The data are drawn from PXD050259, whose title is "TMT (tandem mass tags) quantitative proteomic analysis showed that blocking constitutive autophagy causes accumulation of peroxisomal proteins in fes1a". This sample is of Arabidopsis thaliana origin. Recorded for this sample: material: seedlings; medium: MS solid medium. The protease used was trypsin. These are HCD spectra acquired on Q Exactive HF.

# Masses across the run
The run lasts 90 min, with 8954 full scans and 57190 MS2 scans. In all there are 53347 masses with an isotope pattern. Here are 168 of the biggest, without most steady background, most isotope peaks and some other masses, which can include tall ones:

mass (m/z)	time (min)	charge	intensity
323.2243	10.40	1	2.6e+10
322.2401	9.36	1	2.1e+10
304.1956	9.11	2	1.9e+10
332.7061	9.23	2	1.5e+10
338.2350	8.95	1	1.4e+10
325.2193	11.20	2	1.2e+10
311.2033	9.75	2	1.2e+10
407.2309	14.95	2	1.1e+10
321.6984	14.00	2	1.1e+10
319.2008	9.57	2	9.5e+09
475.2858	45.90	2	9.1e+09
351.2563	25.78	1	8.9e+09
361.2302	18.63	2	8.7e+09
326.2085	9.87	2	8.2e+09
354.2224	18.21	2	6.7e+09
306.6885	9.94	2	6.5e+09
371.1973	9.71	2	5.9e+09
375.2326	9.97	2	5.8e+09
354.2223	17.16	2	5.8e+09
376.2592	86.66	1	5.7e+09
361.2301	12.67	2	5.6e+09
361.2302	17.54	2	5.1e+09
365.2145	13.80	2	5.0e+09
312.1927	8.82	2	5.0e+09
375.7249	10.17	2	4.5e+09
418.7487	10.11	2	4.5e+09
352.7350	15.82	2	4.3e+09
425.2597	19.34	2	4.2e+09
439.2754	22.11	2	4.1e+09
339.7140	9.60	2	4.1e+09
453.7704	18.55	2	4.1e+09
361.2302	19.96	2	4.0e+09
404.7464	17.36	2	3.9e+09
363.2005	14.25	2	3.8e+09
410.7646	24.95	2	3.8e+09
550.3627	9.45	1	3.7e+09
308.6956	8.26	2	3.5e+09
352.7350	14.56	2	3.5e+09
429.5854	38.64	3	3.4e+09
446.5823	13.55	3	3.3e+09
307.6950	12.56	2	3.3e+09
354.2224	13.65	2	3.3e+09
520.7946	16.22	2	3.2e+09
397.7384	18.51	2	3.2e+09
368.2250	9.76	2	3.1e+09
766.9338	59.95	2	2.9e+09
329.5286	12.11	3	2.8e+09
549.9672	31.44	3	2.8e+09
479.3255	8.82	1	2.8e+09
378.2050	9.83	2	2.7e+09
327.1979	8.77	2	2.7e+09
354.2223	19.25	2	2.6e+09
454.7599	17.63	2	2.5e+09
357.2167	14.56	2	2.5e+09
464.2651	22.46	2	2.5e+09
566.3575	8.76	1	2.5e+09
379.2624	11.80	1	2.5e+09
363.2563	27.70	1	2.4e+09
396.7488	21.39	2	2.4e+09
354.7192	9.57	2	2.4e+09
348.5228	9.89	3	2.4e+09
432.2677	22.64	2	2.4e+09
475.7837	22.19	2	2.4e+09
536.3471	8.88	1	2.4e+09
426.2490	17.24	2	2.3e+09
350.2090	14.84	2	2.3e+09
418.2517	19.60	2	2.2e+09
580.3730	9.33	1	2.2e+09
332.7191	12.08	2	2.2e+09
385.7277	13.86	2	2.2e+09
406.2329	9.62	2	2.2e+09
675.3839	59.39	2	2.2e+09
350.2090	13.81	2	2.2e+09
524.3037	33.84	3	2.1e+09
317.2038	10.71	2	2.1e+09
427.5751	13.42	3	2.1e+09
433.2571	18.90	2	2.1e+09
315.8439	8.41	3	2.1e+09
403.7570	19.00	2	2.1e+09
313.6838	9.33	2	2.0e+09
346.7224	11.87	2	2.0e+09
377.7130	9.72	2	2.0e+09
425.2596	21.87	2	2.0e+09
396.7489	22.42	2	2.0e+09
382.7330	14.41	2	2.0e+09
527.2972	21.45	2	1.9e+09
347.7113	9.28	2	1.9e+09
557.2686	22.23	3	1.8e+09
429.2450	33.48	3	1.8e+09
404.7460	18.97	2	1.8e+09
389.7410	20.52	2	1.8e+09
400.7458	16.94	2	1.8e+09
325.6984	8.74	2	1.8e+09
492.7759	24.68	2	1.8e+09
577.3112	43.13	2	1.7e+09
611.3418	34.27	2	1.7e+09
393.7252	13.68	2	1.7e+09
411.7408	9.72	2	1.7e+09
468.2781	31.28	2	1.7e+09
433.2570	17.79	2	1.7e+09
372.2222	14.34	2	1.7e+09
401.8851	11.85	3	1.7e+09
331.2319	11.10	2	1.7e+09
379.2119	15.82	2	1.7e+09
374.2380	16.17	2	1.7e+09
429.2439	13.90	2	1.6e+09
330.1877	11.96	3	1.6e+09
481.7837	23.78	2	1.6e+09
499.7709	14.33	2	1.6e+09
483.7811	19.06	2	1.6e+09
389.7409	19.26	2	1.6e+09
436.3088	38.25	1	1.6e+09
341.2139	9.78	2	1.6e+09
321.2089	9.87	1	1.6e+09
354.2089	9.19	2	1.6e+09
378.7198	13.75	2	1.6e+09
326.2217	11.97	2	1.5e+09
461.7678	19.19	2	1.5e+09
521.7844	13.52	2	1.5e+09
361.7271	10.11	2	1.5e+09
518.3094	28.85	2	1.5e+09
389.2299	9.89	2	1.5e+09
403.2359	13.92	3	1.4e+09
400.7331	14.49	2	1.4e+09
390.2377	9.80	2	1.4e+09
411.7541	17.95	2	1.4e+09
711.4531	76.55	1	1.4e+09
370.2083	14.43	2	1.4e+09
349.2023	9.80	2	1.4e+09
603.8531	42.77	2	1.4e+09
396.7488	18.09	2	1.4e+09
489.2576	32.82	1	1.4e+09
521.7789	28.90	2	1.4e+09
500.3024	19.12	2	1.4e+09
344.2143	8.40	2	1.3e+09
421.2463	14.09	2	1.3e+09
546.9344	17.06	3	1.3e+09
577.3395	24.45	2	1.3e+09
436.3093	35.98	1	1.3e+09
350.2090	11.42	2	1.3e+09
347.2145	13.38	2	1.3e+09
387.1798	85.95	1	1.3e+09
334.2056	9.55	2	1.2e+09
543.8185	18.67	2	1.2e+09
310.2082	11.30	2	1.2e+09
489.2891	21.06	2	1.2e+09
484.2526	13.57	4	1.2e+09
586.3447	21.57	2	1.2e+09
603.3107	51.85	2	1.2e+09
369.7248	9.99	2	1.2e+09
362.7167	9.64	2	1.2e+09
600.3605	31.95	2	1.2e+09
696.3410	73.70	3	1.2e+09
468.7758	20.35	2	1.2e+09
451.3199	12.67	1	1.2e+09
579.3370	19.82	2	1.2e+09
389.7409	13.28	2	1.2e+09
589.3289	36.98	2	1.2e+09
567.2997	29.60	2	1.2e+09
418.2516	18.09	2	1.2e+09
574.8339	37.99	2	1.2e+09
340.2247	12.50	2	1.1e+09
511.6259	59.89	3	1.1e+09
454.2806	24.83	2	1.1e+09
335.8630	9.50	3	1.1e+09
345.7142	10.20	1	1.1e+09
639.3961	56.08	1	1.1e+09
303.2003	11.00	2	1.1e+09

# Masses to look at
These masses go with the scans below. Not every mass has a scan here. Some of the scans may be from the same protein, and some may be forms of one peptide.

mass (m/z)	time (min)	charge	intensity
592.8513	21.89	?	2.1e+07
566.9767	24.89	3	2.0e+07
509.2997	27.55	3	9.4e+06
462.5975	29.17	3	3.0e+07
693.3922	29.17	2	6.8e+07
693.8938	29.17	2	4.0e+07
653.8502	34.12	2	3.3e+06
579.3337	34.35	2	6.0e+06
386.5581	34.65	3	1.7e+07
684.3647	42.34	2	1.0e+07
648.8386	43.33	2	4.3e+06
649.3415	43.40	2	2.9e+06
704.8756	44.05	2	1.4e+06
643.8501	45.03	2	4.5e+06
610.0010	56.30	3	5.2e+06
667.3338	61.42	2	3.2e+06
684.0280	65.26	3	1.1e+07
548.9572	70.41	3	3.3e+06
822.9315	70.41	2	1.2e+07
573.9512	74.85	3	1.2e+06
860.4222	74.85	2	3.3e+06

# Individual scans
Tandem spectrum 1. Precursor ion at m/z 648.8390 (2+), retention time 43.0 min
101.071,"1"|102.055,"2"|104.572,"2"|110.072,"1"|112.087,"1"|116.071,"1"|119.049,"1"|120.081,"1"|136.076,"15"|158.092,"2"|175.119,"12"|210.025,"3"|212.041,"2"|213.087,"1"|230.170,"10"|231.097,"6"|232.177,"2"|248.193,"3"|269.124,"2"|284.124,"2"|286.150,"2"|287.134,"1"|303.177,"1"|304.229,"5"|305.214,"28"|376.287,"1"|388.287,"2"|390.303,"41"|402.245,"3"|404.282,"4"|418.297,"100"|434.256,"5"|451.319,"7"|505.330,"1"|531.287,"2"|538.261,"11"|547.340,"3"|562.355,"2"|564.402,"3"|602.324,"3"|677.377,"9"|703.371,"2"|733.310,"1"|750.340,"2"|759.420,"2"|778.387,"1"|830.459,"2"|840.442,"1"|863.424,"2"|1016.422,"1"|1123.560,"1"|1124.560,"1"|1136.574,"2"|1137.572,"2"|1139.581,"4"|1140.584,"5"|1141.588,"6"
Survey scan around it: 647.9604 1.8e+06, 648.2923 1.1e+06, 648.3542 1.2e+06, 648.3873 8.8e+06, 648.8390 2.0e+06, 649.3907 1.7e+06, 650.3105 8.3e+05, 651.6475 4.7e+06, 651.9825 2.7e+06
Ions assigned: 175.119 -> y1, 538.261 -> y4, 750.340 -> y6, 863.424 -> y7, 434.256 -> b1, 547.340 -> b2, 759.420 -> b4, 830.459 -> b5, 158.092 -> y1-NH3, 286.150 -> y2-H2O, 287.134 -> y2-NH3, 733.310 -> y6-NH3, 102.055 -> immonium E, 112.087 -> immonium R-NH3, 136.076 -> immonium Y, 305.214 -> intact tag
Candidate peptides:
- (+304.21)-EIPDAYER, 0.99

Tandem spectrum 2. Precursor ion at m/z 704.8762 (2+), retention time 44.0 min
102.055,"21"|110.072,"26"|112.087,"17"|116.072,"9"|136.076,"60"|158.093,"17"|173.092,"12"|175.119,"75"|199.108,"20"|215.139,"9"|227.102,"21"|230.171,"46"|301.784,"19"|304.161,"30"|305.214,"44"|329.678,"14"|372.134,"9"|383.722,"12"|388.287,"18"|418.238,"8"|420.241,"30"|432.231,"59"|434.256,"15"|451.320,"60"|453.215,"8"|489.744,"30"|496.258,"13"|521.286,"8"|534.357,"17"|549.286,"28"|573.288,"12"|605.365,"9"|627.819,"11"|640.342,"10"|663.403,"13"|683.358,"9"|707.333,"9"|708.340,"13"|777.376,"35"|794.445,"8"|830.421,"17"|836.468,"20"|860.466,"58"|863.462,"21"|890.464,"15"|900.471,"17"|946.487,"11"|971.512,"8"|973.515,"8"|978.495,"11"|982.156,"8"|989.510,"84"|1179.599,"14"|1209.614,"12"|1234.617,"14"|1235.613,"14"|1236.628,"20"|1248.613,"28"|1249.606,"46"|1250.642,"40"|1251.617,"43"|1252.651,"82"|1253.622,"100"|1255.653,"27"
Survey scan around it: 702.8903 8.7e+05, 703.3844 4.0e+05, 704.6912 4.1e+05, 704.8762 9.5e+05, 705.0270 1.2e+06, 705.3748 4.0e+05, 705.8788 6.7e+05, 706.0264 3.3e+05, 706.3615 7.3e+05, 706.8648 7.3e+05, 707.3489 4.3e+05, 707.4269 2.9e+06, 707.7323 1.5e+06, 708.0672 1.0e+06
Ions assigned: 175.119 -> y1, 418.238 -> y4, 860.466 -> y8, 989.510 -> y9, 420.241 -> b1, 549.286 -> b2, 777.376 -> b4, 890.464 -> b5, 1234.617 -> b9, 158.093 -> y1-NH3, 971.512 -> y9-H2O, 973.515 -> b6-H2O, 521.286 -> a2, 102.055 -> immonium E, 112.087 -> immonium R-NH3, 305.214 -> intact tag, 1235.613 -> b9 M+1
Candidate peptides:
- (+304.21)-DEPMLTATAR, 0.85
- something else, 0.15

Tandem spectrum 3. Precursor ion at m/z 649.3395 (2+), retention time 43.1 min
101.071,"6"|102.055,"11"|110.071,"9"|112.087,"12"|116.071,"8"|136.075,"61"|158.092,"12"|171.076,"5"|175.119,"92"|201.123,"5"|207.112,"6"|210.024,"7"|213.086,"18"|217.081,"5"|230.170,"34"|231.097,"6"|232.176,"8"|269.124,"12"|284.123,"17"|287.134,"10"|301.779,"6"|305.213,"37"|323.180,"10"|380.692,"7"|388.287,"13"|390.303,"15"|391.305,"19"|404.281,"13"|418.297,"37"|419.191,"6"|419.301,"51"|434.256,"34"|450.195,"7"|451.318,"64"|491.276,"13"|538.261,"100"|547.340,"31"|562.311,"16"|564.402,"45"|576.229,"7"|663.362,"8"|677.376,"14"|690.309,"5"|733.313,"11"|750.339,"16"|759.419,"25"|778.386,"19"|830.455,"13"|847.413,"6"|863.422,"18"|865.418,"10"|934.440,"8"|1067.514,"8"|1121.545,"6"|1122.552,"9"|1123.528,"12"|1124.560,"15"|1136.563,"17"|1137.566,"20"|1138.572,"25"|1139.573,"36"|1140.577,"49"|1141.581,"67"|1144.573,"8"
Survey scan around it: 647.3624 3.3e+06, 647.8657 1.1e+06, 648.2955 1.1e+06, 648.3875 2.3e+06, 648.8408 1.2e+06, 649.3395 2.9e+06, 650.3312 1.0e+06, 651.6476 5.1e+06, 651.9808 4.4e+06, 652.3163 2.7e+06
Ions assigned: 175.119 -> y1, 538.261 -> y4, 750.339 -> y6, 863.422 -> y7, 434.256 -> b1, 547.340 -> b2, 759.419 -> b4, 830.455 -> b5, 1122.552 -> b7, 158.092 -> y1-NH3, 287.134 -> y2-NH3, 450.195 -> y3-NH3, 733.313 -> y6-NH3, 284.123 -> internal-PDA, 576.229 -> internal-PDAYE, 102.055 -> immonium E, 112.087 -> immonium R-NH3, 136.075 -> immonium Y, 305.213 -> intact tag
Candidate peptides:
- (+304.21)-EIPDAYER selected as M+1, 0.98

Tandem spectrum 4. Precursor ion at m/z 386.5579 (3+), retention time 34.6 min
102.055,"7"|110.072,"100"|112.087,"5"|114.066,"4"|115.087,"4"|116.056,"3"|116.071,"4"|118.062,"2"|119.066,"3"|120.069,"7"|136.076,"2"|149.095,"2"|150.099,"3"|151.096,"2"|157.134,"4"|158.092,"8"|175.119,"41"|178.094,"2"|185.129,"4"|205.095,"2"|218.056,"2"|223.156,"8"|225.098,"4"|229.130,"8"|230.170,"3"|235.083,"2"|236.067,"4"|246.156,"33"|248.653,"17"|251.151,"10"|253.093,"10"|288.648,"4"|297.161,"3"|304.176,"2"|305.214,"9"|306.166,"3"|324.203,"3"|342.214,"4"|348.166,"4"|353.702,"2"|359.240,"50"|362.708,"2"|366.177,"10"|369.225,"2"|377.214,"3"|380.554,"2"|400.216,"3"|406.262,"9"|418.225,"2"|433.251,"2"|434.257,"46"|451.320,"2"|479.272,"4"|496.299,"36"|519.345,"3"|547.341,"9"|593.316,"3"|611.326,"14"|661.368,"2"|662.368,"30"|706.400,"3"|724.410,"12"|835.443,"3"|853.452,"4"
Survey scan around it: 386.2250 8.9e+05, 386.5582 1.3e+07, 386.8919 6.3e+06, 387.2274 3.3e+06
Ions assigned: 175.119 -> y1, 246.156 -> y2, 359.240 -> y3, 496.299 -> y4, 248.653 -> y4(2+), 611.326 -> y5, 306.166 -> y5(2+), 724.410 -> y6, 362.708 -> y6(2+), 434.257 -> b1, 547.341 -> b2, 662.368 -> b3, 400.216 -> b4(2+), 158.092 -> y1-NH3, 229.130 -> y2-NH3, 342.214 -> y3-NH3, 479.272 -> y4-NH3, 593.316 -> y5-H2O, 297.161 -> y5-H2O(2+), 706.400 -> y6-H2O, 353.702 -> y6-H2O(2+), 406.262 -> a1, 519.345 -> a2, 380.554 -> precursor-H2O(3+), 157.134 -> internal-LA-CO, 185.129 -> internal-LA, 223.156 -> internal-HL-CO, 225.098 -> internal-DH-CO, 251.151 -> internal-HL, 253.093 -> internal-DH, 366.177 -> internal-LDH, 102.055 -> immonium E, 110.072 -> immonium H, 112.087 -> immonium R-NH3, 305.214 -> intact tag
Candidate peptides:
- (+304.21)-ELDHLAR, 0.99

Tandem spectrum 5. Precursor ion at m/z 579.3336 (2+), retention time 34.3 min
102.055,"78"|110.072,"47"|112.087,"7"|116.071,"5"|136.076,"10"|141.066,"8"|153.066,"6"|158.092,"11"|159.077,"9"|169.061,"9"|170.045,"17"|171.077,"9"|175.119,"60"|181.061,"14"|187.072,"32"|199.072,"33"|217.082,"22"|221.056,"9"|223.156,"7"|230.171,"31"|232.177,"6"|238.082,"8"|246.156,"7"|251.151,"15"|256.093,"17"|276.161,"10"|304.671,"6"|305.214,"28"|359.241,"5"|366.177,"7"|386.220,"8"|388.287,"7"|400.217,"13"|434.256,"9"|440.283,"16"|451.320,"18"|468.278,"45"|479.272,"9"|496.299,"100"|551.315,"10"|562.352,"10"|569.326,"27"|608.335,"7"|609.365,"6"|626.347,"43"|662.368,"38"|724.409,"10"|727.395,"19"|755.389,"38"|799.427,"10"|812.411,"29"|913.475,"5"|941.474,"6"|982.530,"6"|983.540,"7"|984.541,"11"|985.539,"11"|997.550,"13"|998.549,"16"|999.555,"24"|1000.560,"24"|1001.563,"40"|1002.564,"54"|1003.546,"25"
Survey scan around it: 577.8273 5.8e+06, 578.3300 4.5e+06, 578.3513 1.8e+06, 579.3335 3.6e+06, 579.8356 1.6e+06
The same neutral mass as scan 4, at another charge and at about the same time. Shared peaks include that scan's b1, b3, b4(2+), y1, y2, y3, y4 and y6.
Ions assigned: 175.119 -> y1, 246.156 -> y2, 359.241 -> y3, 496.299 -> y4, 724.409 -> y6, 434.256 -> b1, 662.368 -> b3, 799.427 -> b4, 400.217 -> b4(2+), 983.540 -> b6, 158.092 -> y1-NH3, 479.272 -> y4-NH3, 366.177 -> internal-LDH, 102.055 -> immonium E, 110.072 -> immonium H, 112.087 -> immonium R-NH3, 305.214 -> intact tag
Candidate peptides:
- (+304.21)-ELDHLAR, 0.95

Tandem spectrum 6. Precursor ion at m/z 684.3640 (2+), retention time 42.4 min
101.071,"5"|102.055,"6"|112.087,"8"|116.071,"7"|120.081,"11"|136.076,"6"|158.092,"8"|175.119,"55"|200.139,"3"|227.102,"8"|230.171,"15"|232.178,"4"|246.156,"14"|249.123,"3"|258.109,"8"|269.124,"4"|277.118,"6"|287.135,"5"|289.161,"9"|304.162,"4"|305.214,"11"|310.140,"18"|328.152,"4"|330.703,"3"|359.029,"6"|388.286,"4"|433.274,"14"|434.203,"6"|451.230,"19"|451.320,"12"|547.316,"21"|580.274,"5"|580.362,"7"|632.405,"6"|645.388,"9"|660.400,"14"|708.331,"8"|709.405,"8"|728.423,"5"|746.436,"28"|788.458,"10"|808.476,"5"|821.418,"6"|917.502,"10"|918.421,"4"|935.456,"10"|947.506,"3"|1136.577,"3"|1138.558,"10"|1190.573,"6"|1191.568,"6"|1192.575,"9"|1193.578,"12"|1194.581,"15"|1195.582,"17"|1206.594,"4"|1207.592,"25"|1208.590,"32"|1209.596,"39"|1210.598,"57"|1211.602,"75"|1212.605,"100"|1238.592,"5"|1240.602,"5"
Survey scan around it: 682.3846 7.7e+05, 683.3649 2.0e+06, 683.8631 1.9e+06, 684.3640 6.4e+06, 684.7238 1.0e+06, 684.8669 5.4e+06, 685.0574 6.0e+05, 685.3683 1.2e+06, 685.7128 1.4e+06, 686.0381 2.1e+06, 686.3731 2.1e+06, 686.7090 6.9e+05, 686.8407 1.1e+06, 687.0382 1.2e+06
Ions assigned: 175.119 -> y1, 304.162 -> y2, 451.230 -> y3, 580.274 -> y4, 708.331 -> y5, 821.418 -> y6, 935.456 -> y7, 433.274 -> b1, 547.316 -> b2, 660.400 -> b3, 788.458 -> b4, 917.502 -> b5, 158.092 -> y1-NH3, 287.135 -> y2-NH3, 434.203 -> y3-NH3, 632.405 -> a3, 101.071 -> immonium Q, 102.055 -> immonium E, 112.087 -> immonium R-NH3, 120.081 -> immonium F, 305.214 -> intact tag
Candidate peptides:
- (+304.21)-QNIQEFER, 0.99

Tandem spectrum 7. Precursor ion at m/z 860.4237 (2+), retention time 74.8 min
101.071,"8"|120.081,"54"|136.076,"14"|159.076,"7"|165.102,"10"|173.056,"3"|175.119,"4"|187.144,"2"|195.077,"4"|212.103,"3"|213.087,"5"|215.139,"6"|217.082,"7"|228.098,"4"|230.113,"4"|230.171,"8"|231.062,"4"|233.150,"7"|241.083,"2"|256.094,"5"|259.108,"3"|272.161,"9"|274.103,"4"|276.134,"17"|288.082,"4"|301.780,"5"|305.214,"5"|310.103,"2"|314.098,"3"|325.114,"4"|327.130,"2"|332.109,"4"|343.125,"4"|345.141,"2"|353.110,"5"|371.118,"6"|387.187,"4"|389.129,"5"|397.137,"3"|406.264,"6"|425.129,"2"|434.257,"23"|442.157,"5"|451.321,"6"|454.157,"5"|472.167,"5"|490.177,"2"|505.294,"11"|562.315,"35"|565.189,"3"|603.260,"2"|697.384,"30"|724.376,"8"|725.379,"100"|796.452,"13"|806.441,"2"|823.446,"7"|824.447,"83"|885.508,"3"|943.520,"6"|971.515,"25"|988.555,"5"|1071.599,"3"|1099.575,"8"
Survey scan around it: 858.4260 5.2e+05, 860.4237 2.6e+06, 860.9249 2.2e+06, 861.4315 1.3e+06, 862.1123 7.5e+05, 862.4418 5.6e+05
Ions assigned: 233.150 -> y2, 434.257 -> b1, 505.294 -> b2, 562.315 -> b3, 725.379 -> b4, 824.447 -> b5, 971.515 -> b6, 1099.575 -> b7, 215.139 -> y2-H2O, 272.161 -> y3-H2O, 387.187 -> y4-H2O, 603.260 -> y6-H2O, 806.441 -> b5-H2O, 406.264 -> a1, 697.384 -> a4, 796.452 -> a5, 943.520 -> a6, 159.076 -> internal-GT, 173.056 -> internal-DG, 212.103 -> internal-QT-H2O, 217.082 -> internal-TD, 230.113 -> internal-QT, 231.062 -> internal-DD, 256.094 -> internal-DGT-H2O, 274.103 -> internal-DGT, 276.134 -> internal-FQ, 288.082 -> internal-DDG, 314.098 -> internal-TDD-H2O, 327.130 -> internal-QTD-H2O, 332.109 -> internal-TDD, 345.141 -> internal-QTD, 389.129 -> internal-TDDG, 101.071 -> immonium Q, 120.081 -> immonium F, 136.076 -> immonium Y, 305.214 -> intact tag
Candidate peptides:
- (+304.21)-EAGYVFQTDDGTI, 0.98

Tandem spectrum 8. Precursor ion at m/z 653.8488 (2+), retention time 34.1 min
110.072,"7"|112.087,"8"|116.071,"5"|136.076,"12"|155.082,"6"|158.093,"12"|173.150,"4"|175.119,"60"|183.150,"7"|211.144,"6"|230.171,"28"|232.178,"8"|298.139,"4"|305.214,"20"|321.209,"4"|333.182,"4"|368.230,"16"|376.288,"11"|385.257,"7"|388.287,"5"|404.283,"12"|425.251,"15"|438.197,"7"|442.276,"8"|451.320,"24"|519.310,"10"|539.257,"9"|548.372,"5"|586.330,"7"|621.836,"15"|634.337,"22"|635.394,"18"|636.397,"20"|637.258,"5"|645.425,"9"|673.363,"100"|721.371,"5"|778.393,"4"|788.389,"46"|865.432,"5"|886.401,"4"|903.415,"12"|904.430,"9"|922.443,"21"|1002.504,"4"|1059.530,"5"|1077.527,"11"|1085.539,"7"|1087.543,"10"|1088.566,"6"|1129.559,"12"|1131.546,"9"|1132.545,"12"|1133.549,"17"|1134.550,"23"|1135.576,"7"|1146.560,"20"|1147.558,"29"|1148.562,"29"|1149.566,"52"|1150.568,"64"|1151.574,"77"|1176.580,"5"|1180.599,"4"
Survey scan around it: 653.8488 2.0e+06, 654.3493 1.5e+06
Ions assigned: 175.119 -> y1, 385.257 -> y3, 442.276 -> y4, 586.330 -> y6, 673.363 -> y7, 788.389 -> y8, 903.415 -> y9, 404.283 -> b1, 519.310 -> b2, 634.337 -> b3, 721.371 -> b4, 778.393 -> b5, 922.443 -> b7, 158.093 -> y1-NH3, 368.230 -> y3-NH3, 425.251 -> y4-NH3, 904.430 -> b7-H2O, 376.288 -> a1, 112.087 -> immonium R-NH3, 305.214 -> intact tag
Candidate peptides:
- (+304.21)-VDDSGSGPLR, 0.99

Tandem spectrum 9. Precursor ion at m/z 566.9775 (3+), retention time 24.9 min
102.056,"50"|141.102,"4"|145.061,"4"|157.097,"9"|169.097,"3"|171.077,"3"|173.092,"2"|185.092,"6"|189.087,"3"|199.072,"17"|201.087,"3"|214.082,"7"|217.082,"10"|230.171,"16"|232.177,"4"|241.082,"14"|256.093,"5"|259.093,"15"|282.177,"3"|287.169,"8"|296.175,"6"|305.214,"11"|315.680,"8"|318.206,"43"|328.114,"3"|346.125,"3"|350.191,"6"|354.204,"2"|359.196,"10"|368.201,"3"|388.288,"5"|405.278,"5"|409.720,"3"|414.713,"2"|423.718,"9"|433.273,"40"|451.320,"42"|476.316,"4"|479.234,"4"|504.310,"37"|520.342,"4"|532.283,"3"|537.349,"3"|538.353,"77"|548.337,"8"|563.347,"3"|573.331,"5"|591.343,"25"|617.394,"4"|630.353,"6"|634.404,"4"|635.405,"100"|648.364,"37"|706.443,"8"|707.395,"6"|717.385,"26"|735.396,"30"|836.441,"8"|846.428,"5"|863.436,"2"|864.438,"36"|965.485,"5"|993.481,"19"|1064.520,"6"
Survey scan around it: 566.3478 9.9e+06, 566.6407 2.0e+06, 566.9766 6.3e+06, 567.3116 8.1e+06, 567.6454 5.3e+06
Ions assigned: 451.320 -> y1, 538.353 -> y2, 635.405 -> y3, 318.206 -> y3(2+), 706.443 -> y4, 433.273 -> b1, 504.310 -> b2, 591.343 -> b3, 648.364 -> b4, 735.396 -> b5, 864.438 -> b6, 993.481 -> b7, 1064.520 -> b8, 520.342 -> y2-H2O, 617.394 -> y3-H2O, 573.331 -> b3-H2O, 630.353 -> b4-H2O, 717.385 -> b5-H2O, 846.428 -> b6-H2O, 405.278 -> a1, 476.316 -> a2, 563.347 -> a3, 836.441 -> a6, 965.485 -> a7, 141.102 -> internal-AP-CO, 145.061 -> internal-SG, 157.097 -> internal-PS-CO, 169.097 -> internal-AP, 173.092 -> internal-EA-CO, 185.092 -> internal-PS, 189.087 -> internal-SE-CO, 199.072 -> internal-SE-H2O, 201.087 -> internal-EA, 217.082 -> internal-SE, 241.082 -> internal-EE-H2O, 259.093 -> internal-EE, 328.114 -> internal-SEE-H2O, 346.125 -> internal-SEE, 102.056 -> immonium E, 305.214 -> intact tag
Candidate peptides:
- (+304.21)-QASGSEEAPSK(+304.21), 0.99

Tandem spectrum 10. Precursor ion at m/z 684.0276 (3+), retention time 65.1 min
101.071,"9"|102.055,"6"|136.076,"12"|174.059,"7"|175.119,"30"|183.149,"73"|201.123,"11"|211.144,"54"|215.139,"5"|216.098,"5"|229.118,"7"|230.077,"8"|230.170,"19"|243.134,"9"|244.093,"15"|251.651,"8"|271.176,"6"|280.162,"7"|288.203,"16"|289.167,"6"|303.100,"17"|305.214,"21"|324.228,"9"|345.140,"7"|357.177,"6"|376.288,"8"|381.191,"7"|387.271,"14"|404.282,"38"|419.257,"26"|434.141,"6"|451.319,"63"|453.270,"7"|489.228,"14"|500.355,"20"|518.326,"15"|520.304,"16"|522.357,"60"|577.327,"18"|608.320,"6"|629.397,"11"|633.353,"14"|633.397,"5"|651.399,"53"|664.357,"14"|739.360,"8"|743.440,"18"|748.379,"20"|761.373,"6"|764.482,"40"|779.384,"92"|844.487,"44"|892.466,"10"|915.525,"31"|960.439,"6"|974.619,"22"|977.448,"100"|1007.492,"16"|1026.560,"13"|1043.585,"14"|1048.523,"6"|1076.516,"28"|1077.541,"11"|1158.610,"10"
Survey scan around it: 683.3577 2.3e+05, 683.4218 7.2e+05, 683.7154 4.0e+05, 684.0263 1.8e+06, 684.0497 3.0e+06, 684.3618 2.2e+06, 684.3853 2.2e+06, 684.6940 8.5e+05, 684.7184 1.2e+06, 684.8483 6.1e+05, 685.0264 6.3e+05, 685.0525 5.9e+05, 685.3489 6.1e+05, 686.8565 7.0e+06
Ions assigned: 175.119 -> y1, 288.203 -> y2, 387.271 -> y3, 500.355 -> y4, 629.397 -> y5, 743.440 -> y6, 844.487 -> y7, 915.525 -> y8, 1043.585 -> y9, 1158.610 -> y10, 419.257 -> b1, 520.304 -> b2, 577.327 -> b3, 664.357 -> b4, 779.384 -> b5, 892.466 -> b6, 1007.492 -> b7, 271.176 -> y2-NH3, 1026.560 -> y9-NH3, 761.373 -> b5-H2O, 345.140 -> internal-TNE, 357.177 -> internal-LDQ, 101.071 -> immonium Q, 102.055 -> immonium E, 305.214 -> intact tag
Candidate peptides:
- (+304.21)-NTGSDLDQATNELVIR, 0.99
Further peaks fit a co-eluting peptide: (+304.21)-VNDDNDVPIIEAK(+304.21)/3 at m/z 684.05, with 451.319 -> y1, 518.326 -> b2, 522.357 -> y2, 633.353 -> b3, 651.399 -> y3, 748.379 -> b4, 764.482 -> y4, 974.619 -> y6, 977.448 -> b6, 1076.516 -> b7

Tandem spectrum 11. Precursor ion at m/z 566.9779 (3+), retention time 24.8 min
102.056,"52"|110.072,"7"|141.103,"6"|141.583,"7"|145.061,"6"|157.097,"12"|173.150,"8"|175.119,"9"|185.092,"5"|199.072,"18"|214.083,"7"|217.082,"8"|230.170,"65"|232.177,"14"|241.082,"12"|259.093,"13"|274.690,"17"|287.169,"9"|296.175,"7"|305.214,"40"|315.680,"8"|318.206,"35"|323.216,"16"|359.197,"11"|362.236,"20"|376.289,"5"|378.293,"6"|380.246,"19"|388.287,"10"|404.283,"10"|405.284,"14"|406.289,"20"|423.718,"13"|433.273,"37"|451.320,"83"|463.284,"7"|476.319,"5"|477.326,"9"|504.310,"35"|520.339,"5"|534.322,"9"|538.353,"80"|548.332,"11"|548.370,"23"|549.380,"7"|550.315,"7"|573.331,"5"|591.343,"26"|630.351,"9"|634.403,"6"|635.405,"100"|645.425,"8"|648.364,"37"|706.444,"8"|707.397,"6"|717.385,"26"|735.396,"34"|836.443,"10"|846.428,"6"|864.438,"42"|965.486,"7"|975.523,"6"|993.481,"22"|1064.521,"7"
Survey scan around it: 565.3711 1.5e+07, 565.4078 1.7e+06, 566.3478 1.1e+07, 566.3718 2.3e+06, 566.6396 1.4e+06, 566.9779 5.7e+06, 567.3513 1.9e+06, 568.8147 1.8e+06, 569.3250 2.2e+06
Same precursor as scan 9 and at about the same time. The peaks in common include scan 9's b6, b7, b8, y1, y2, y3, y3(2+) and y4.
Ions assigned: 451.320 -> y1, 538.353 -> y2, 635.405 -> y3, 318.206 -> y3(2+), 706.444 -> y4, 433.273 -> b1, 504.310 -> b2, 591.343 -> b3, 648.364 -> b4, 735.396 -> b5, 864.438 -> b6, 993.481 -> b7, 1064.521 -> b8, 520.339 -> y2-H2O, 573.331 -> b3-H2O, 630.351 -> b4-H2O, 717.385 -> b5-H2O, 846.428 -> b6-H2O, 476.319 -> a2, 707.397 -> a5, 836.443 -> a6, 965.486 -> a7, 145.061 -> internal-SG, 157.097 -> internal-PS-CO, 185.092 -> internal-PS, 199.072 -> internal-SE-H2O, 217.082 -> internal-SE, 241.082 -> internal-EE-H2O, 259.093 -> internal-EE, 102.056 -> immonium E, 305.214 -> intact tag
Candidate peptides:
- (+304.21)-QASGSEEAPSK(+304.21), 0.99

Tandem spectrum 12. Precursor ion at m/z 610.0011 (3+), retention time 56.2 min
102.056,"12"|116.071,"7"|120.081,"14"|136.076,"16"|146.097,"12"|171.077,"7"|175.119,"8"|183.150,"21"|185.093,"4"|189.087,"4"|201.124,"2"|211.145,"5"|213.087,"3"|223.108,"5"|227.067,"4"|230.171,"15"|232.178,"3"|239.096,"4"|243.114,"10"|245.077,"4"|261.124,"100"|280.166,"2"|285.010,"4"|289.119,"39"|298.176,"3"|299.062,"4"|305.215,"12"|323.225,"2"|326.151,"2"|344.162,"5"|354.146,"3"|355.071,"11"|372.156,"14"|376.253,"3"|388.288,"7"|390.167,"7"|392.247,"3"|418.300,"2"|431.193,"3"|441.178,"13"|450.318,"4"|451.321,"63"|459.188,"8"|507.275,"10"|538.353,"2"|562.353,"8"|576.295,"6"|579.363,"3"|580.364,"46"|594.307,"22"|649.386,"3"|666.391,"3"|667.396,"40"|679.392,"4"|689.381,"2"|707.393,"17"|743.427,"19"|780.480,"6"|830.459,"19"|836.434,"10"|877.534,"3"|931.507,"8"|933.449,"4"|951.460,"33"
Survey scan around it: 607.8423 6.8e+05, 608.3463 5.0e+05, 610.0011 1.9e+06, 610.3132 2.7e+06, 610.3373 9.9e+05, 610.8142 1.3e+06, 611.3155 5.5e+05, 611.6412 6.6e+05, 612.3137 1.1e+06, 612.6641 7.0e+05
Ions assigned: 451.321 -> y1, 580.364 -> y2, 667.396 -> y3, 780.480 -> y4, 877.534 -> y5, 392.247 -> b1, 507.275 -> b2, 594.307 -> b3, 707.393 -> b4, 836.434 -> b5, 951.460 -> b6, 562.353 -> y2-H2O, 649.386 -> y3-H2O, 576.295 -> b3-H2O, 689.381 -> b4-H2O, 933.449 -> b6-H2O, 679.392 -> a4, 280.166 -> internal-PIS-H2O, 298.176 -> internal-PIS, 102.056 -> immonium E, 305.215 -> intact tag
Candidate peptides:
- (+304.21)-SDSLEDPISEK(+304.21), 0.99

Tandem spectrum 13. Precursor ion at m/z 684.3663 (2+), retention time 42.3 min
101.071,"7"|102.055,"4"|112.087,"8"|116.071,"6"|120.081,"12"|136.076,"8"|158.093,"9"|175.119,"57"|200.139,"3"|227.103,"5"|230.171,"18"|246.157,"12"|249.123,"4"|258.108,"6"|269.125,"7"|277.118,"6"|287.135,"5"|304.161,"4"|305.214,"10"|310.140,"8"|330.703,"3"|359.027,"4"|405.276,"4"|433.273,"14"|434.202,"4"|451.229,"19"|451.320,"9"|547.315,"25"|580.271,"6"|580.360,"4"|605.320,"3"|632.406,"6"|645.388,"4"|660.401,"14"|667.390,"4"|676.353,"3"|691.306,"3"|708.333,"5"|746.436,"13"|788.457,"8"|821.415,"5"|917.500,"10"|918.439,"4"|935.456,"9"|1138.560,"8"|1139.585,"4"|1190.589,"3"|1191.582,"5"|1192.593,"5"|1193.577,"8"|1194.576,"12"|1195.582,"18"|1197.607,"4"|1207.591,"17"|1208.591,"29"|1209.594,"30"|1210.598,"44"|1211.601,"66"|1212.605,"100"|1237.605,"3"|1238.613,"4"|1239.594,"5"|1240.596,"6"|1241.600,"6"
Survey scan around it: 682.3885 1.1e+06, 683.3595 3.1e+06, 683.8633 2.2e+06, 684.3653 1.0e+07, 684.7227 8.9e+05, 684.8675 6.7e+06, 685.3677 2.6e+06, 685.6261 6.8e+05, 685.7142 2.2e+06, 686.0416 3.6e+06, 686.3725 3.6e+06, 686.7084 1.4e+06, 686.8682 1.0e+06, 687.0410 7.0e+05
The same precursor as scan 6 and at about the same time. Shared peaks include that scan's b5, y1, y2, y3, y4, y5, y6 and y7.
Ions assigned: 175.119 -> y1, 304.161 -> y2, 451.229 -> y3, 580.271 -> y4, 708.333 -> y5, 821.415 -> y6, 935.456 -> y7, 433.273 -> b1, 547.315 -> b2, 660.401 -> b3, 788.457 -> b4, 917.500 -> b5, 158.093 -> y1-NH3, 287.135 -> y2-NH3, 434.202 -> y3-NH3, 691.306 -> y5-NH3, 918.439 -> y7-NH3, 405.276 -> a1, 632.406 -> a3, 101.071 -> immonium Q, 102.055 -> immonium E, 112.087 -> immonium R-NH3, 120.081 -> immonium F, 305.214 -> intact tag
Candidate peptides:
- (+304.21)-QNIQEFER, 0.99

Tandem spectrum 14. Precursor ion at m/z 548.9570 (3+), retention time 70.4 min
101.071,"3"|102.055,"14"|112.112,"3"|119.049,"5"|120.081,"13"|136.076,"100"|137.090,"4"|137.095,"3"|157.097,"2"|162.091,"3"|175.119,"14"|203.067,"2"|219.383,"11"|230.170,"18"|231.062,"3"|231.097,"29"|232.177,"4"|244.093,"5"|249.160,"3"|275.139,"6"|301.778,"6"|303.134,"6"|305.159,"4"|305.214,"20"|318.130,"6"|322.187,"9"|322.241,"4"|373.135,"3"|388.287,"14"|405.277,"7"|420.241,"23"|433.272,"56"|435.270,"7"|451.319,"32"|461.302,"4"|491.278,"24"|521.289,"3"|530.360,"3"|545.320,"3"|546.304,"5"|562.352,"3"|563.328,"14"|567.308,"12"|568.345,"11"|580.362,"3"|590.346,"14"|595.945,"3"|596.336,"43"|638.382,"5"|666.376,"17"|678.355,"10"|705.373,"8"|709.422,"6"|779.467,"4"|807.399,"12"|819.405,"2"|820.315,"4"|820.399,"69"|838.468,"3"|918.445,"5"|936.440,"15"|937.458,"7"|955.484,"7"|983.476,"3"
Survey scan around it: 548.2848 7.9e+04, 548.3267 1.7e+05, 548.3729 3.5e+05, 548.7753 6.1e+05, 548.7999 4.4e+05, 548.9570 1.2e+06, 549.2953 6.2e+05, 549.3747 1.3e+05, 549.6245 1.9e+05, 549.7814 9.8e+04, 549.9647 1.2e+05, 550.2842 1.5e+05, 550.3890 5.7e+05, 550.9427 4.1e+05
Ions assigned: 175.119 -> y1, 322.187 -> y2, 435.270 -> y3, 563.328 -> y4, 678.355 -> y5, 807.399 -> y6, 936.440 -> y7, 433.272 -> b1, 596.336 -> b2, 709.422 -> b3, 838.468 -> b4, 305.159 -> y2-NH3, 545.320 -> y4-H2O, 546.304 -> y4-NH3, 405.277 -> a1, 568.345 -> a2, 244.093 -> internal-DQ, 373.135 -> internal-EDQ, 101.071 -> immonium Q, 102.055 -> immonium E, 120.081 -> immonium F, 136.076 -> immonium Y, 305.214 -> intact tag
Candidate peptides:
- (+304.21)-QYLEEDQIFR, 0.99

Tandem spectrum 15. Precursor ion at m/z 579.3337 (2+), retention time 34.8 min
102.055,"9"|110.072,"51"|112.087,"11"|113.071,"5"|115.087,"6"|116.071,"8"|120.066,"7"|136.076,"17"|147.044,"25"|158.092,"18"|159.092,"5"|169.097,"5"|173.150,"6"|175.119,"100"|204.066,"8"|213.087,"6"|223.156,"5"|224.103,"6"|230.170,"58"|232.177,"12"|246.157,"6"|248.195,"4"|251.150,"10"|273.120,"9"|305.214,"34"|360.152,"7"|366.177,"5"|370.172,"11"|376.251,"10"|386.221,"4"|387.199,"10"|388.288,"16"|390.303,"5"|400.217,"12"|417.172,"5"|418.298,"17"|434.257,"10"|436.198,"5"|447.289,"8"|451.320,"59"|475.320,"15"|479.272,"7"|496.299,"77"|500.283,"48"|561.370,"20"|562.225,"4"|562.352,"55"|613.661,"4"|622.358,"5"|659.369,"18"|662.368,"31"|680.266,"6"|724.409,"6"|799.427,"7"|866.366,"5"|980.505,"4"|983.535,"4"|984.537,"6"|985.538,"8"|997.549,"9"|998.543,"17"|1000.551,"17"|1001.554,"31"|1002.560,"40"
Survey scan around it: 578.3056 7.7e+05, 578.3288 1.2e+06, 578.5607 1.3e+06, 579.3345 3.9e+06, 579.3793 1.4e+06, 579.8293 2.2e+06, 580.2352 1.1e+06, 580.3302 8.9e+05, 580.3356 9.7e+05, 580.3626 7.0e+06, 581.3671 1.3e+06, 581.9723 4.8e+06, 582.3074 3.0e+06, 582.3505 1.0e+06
Same precursor as scan 5. Recurring here: that scan's b1, b3, b4, b4(2+), y1, y2, y4 and y6.
Ions assigned: 175.119 -> y1, 246.157 -> y2, 496.299 -> y4, 724.409 -> y6, 434.257 -> b1, 662.368 -> b3, 799.427 -> b4, 400.217 -> b4(2+), 158.092 -> y1-NH3, 479.272 -> y4-NH3, 366.177 -> internal-LDH, 102.055 -> immonium E, 110.072 -> immonium H, 112.087 -> immonium R-NH3, 305.214 -> intact tag
Candidate peptides:
- (+304.21)-ELDHLAR, 0.95
Further peaks fit a co-eluting peptide: (+304.21)-LGM(+15.99)SC(+57.02)SVEDC(+57.02)TR/3 at m/z 578.93, with 436.198 -> y3, 475.320 -> b2, 622.358 -> b3, 680.266 -> y5, 866.366 -> y7

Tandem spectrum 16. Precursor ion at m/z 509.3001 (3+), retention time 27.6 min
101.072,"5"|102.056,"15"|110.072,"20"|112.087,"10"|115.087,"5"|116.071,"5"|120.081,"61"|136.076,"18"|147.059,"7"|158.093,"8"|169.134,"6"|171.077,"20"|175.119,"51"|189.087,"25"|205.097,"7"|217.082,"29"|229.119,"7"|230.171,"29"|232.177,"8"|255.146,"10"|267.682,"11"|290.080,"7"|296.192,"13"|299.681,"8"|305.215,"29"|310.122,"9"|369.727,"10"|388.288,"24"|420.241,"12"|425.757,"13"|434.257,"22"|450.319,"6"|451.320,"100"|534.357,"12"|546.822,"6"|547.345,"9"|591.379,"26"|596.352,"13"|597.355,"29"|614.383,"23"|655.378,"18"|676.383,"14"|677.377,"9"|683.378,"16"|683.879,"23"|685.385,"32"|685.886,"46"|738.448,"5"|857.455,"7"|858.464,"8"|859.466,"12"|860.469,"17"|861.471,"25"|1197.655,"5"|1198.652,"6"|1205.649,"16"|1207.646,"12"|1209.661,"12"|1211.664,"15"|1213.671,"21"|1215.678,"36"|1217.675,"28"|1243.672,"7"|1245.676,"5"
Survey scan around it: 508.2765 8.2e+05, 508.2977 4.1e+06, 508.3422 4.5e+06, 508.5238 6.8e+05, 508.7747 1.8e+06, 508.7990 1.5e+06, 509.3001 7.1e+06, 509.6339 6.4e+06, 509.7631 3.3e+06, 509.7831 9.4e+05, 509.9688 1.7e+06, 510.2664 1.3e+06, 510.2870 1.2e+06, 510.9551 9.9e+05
Ions assigned: 175.119 -> y1, 425.757 -> y5(2+), 546.822 -> y7(2+), 434.257 -> b1, 547.345 -> b2, 676.383 -> b3, 158.093 -> y1-NH3, 102.056 -> immonium E, 112.087 -> immonium R-NH3, 305.215 -> intact tag
Candidate peptides:
- (+304.21)-ELEGGK(+304.21)ER, 0.45
- something else, 0.55

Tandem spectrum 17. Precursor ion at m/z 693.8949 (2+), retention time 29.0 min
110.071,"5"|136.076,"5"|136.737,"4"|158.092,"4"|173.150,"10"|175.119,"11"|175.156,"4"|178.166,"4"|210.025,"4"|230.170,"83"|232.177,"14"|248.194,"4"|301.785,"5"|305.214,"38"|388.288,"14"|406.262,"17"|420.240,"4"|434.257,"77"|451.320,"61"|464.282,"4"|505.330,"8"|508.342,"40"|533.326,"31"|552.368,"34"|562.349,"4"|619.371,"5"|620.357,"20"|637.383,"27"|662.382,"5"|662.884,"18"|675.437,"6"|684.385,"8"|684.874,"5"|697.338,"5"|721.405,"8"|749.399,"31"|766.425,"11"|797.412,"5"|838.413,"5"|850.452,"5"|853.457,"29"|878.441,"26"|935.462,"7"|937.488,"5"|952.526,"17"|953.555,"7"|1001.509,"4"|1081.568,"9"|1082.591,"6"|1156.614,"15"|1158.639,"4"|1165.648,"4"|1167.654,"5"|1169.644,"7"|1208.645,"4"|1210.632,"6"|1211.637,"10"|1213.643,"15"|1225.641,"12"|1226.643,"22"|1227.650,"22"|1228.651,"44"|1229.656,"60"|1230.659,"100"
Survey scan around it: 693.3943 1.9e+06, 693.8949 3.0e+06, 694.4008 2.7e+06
Ions assigned: 451.320 -> y1, 508.342 -> y2, 637.383 -> y3, 766.425 -> y4, 853.457 -> y5, 952.526 -> y6, 434.257 -> b1, 533.326 -> b2, 620.357 -> b3, 749.399 -> b4, 878.441 -> b5, 935.462 -> b6, 619.371 -> y3-H2O, 406.262 -> a1, 505.330 -> a2, 721.405 -> a4, 850.452 -> a5, 684.385 -> precursor-H2O(2+), 684.874 -> precursor-NH3(2+), 305.214 -> intact tag
Candidate peptides:
- (+304.21)-EVSEEGK(+304.21) selected as M+1, 0.99

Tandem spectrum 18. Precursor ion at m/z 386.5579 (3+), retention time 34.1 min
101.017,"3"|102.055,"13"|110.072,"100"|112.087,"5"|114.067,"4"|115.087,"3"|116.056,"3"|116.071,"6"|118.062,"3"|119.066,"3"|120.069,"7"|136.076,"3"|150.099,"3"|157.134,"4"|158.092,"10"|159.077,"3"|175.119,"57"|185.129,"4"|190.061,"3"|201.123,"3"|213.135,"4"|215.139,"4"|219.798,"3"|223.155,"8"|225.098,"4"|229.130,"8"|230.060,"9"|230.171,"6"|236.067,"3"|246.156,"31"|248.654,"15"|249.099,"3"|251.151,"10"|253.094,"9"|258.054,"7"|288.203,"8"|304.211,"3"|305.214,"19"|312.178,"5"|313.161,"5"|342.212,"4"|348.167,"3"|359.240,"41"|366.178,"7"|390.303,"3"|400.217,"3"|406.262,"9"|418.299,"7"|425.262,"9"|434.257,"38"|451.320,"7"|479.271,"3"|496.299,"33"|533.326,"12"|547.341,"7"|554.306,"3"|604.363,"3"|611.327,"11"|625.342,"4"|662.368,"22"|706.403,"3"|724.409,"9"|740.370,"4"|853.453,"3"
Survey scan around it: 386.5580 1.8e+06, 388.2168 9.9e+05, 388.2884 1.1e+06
Same precursor as scan 4. The peaks in common include scan 4's b4(2+), y1, y2, y3, y4, y4(2+), y5 and y6.
Ions assigned: 175.119 -> y1, 246.156 -> y2, 359.240 -> y3, 496.299 -> y4, 248.654 -> y4(2+), 611.327 -> y5, 724.409 -> y6, 434.257 -> b1, 547.341 -> b2, 662.368 -> b3, 400.217 -> b4(2+), 158.092 -> y1-NH3, 229.130 -> y2-NH3, 342.212 -> y3-NH3, 479.271 -> y4-NH3, 706.403 -> y6-H2O, 406.262 -> a1, 157.134 -> internal-LA-CO, 185.129 -> internal-LA, 223.155 -> internal-HL-CO, 225.098 -> internal-DH-CO, 251.151 -> internal-HL, 253.094 -> internal-DH, 366.178 -> internal-LDH, 102.055 -> immonium E, 110.072 -> immonium H, 112.087 -> immonium R-NH3, 305.214 -> intact tag
Candidate peptides:
- (+304.21)-ELDHLAR, 0.99

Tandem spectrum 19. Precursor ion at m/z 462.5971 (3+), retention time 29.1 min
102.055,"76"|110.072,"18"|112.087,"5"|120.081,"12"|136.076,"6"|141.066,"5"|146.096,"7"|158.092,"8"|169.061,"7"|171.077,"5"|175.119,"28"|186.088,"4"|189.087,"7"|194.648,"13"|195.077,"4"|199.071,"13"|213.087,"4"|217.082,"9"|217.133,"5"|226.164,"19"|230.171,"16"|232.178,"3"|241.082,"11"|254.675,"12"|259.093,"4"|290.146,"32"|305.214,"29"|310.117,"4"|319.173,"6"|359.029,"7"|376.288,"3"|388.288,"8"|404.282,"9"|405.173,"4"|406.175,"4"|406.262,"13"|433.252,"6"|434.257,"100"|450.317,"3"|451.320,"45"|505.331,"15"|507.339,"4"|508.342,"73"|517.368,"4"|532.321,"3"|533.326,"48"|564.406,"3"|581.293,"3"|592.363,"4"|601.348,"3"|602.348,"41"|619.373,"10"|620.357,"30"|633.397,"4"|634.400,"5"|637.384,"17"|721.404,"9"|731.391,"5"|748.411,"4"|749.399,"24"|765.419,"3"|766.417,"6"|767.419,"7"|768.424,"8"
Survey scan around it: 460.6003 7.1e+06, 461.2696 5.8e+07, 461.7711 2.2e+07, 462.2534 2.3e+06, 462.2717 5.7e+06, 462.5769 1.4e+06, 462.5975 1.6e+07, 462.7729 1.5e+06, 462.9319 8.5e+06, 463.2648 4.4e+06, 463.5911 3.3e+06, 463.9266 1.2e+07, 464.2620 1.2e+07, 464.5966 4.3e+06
Ions assigned: 451.320 -> y1, 226.164 -> y1(2+), 508.342 -> y2, 254.675 -> y2(2+), 637.384 -> y3, 434.257 -> b1, 533.326 -> b2, 620.357 -> b3, 749.399 -> b4, 619.373 -> y3-H2O, 748.411 -> y4-H2O, 602.348 -> b3-H2O, 731.391 -> b4-H2O, 406.262 -> a1, 505.331 -> a2, 592.363 -> a3, 721.404 -> a4, 189.087 -> internal-SE-CO, 199.071 -> internal-SE-H2O, 217.082 -> internal-SE, 241.082 -> internal-EE-H2O, 259.093 -> internal-EE, 102.055 -> immonium E, 305.214 -> intact tag
Candidate peptides:
- (+304.21)-EVSEEGK(+304.21), 0.98

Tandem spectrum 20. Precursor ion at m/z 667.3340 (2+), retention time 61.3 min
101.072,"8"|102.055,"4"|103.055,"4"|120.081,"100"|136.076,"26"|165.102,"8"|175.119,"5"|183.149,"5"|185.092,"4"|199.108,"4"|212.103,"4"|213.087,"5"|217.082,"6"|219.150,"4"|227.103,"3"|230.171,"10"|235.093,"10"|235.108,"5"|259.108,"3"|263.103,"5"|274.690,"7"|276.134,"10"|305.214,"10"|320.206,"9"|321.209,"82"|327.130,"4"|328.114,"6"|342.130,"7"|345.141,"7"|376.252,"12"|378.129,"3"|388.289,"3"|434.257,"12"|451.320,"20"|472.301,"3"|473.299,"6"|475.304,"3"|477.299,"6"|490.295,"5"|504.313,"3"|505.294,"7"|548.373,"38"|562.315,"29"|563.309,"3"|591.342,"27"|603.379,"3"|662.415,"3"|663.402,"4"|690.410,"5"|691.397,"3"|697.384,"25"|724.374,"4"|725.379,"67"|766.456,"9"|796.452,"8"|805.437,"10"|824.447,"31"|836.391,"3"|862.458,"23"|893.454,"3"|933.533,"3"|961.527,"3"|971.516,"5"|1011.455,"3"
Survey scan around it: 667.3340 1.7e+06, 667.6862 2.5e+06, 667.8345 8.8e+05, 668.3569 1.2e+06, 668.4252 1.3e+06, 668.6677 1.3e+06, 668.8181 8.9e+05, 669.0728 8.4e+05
Relative to scan 7, the neutral mass is about 386.18 Da lighter. Recurring here: scan 7's b1, b2, b3, b4, b5 and b6.
Ions assigned: 235.093 -> y2, 434.257 -> b1, 505.294 -> b2, 562.315 -> b3, 725.379 -> b4, 824.447 -> b5, 971.516 -> b6, 217.082 -> y2-H2O, 345.141 -> y3-H2O, 477.299 -> a2, 697.384 -> a4, 796.452 -> a5, 276.134 -> internal-FQ, 101.072 -> immonium Q, 102.055 -> immonium E, 120.081 -> immonium F, 136.076 -> immonium Y, 305.214 -> intact tag
Candidate peptides:
- (+304.21)-EAGYVFQTD, 0.99

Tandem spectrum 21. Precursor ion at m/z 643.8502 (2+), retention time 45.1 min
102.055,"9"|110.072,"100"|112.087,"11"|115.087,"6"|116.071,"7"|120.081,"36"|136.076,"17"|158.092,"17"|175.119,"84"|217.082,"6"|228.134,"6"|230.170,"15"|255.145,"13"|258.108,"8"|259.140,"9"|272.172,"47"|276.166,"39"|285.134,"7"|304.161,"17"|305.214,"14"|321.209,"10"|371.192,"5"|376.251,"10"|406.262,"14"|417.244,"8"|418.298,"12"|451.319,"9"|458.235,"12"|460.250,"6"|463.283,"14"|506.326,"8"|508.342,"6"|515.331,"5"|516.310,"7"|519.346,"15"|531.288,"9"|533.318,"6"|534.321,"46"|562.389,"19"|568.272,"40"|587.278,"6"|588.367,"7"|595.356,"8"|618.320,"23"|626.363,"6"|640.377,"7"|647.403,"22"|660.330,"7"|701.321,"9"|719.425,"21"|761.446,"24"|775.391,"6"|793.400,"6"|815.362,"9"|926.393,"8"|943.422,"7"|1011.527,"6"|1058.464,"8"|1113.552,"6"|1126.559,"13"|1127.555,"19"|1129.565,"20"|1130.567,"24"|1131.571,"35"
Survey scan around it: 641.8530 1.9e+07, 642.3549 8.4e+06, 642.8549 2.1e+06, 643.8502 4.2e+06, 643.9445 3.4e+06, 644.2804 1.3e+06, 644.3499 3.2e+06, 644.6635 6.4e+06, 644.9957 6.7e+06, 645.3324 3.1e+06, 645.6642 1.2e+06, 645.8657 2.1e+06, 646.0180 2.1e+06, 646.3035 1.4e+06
Ions assigned: 175.119 -> y1, 276.166 -> y2, 568.272 -> y4, 418.298 -> b1, 719.425 -> b4, 1011.527 -> b6, 158.092 -> y1-NH3, 259.140 -> y2-NH3, 102.055 -> immonium E, 112.087 -> immonium R-NH3, 136.076 -> immonium Y, 305.214 -> intact tag
Candidate peptides:
- (+304.21)-LVSDYETR, 0.95

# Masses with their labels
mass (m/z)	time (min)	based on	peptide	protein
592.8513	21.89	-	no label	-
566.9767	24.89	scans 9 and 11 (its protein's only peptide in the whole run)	(+304.21)-QASGSEEAPSK(+304.21)	Peptidyl-prolyl cis-trans isomerase (A0A178WE75) (rests on one peptide)
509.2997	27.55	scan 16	(+304.21)-ELEGGK(+304.21)ER (only a guess)	-
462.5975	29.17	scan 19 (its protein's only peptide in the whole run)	(+304.21)-EVSEEGK(+304.21)	PIP2-7 (rests on one peptide)
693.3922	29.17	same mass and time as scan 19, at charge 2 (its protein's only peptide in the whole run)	(+304.21)-EVSEEGK(+304.21)	PIP2-7 (rests on one peptide)
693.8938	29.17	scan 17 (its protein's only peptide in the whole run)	(+304.21)-EVSEEGK(+304.21) selected as M+1	PIP2-7 (rests on one peptide)
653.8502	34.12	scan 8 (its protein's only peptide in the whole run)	(+304.21)-VDDSGSGPLR	Uncharacterized protein (A0A5S9XIU0) (rests on one peptide)
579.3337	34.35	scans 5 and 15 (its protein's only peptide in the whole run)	(+304.21)-ELDHLAR	XYLA (rests on one peptide)
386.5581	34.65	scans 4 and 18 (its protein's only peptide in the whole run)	(+304.21)-ELDHLAR	XYLA (rests on one peptide)
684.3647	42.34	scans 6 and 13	(+304.21)-QNIQEFER	GAUT7
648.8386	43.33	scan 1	(+304.21)-EIPDAYER	G6PD2 (or a close relative)
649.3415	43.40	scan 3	(+304.21)-EIPDAYER selected as M+1	G6PD2 (or a close relative)
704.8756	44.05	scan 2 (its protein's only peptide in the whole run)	(+304.21)-DEPMLTATAR	Proteasome assembly chaperone-like protein (Q9LER5) (rests on one peptide)
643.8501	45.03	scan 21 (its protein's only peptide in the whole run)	(+304.21)-LVSDYETR	CYP81D8 (rests on one peptide)
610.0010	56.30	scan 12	(+304.21)-SDSLEDPISEK(+304.21)	GAUT7
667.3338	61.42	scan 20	(+304.21)-EAGYVFQTD	At4g13720
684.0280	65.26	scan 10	(+304.21)-NTGSDLDQATNELVIR	G6PD2
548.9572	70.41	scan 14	(+304.21)-QYLEEDQIFR	G6PD2 (or a close relative)
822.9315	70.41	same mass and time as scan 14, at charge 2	(+304.21)-QYLEEDQIFR	G6PD2 (or a close relative)
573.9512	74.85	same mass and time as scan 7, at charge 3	(+304.21)-EAGYVFQTDDGTI	At4g13720
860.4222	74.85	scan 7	(+304.21)-EAGYVFQTDDGTI	At4g13720

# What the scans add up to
- Scans 1, 3, 10 and 14: 3 peptides of Glucose-6-phosphate 1-dehydrogenase 2, chloroplastic (G6PD2, Q9FY99). These scans cover residues 271-280, 465-480 and 518-525 of its 596 residues. 2 of the peptides could also come from a close relative.
- Scans 6, 12 and 13: 2 peptides of Probable galacturonosyltransferase 7 (GAUT7, Q9ZVI7). These scans cover residues 212-219 and 309-319 of its 619 residues.
- Scans 7 and 20: 2 peptides of Inosine triphosphate pyrophosphatase (At4g13720, Q8L968). These scans cover residues 194-206 of its 206 residues.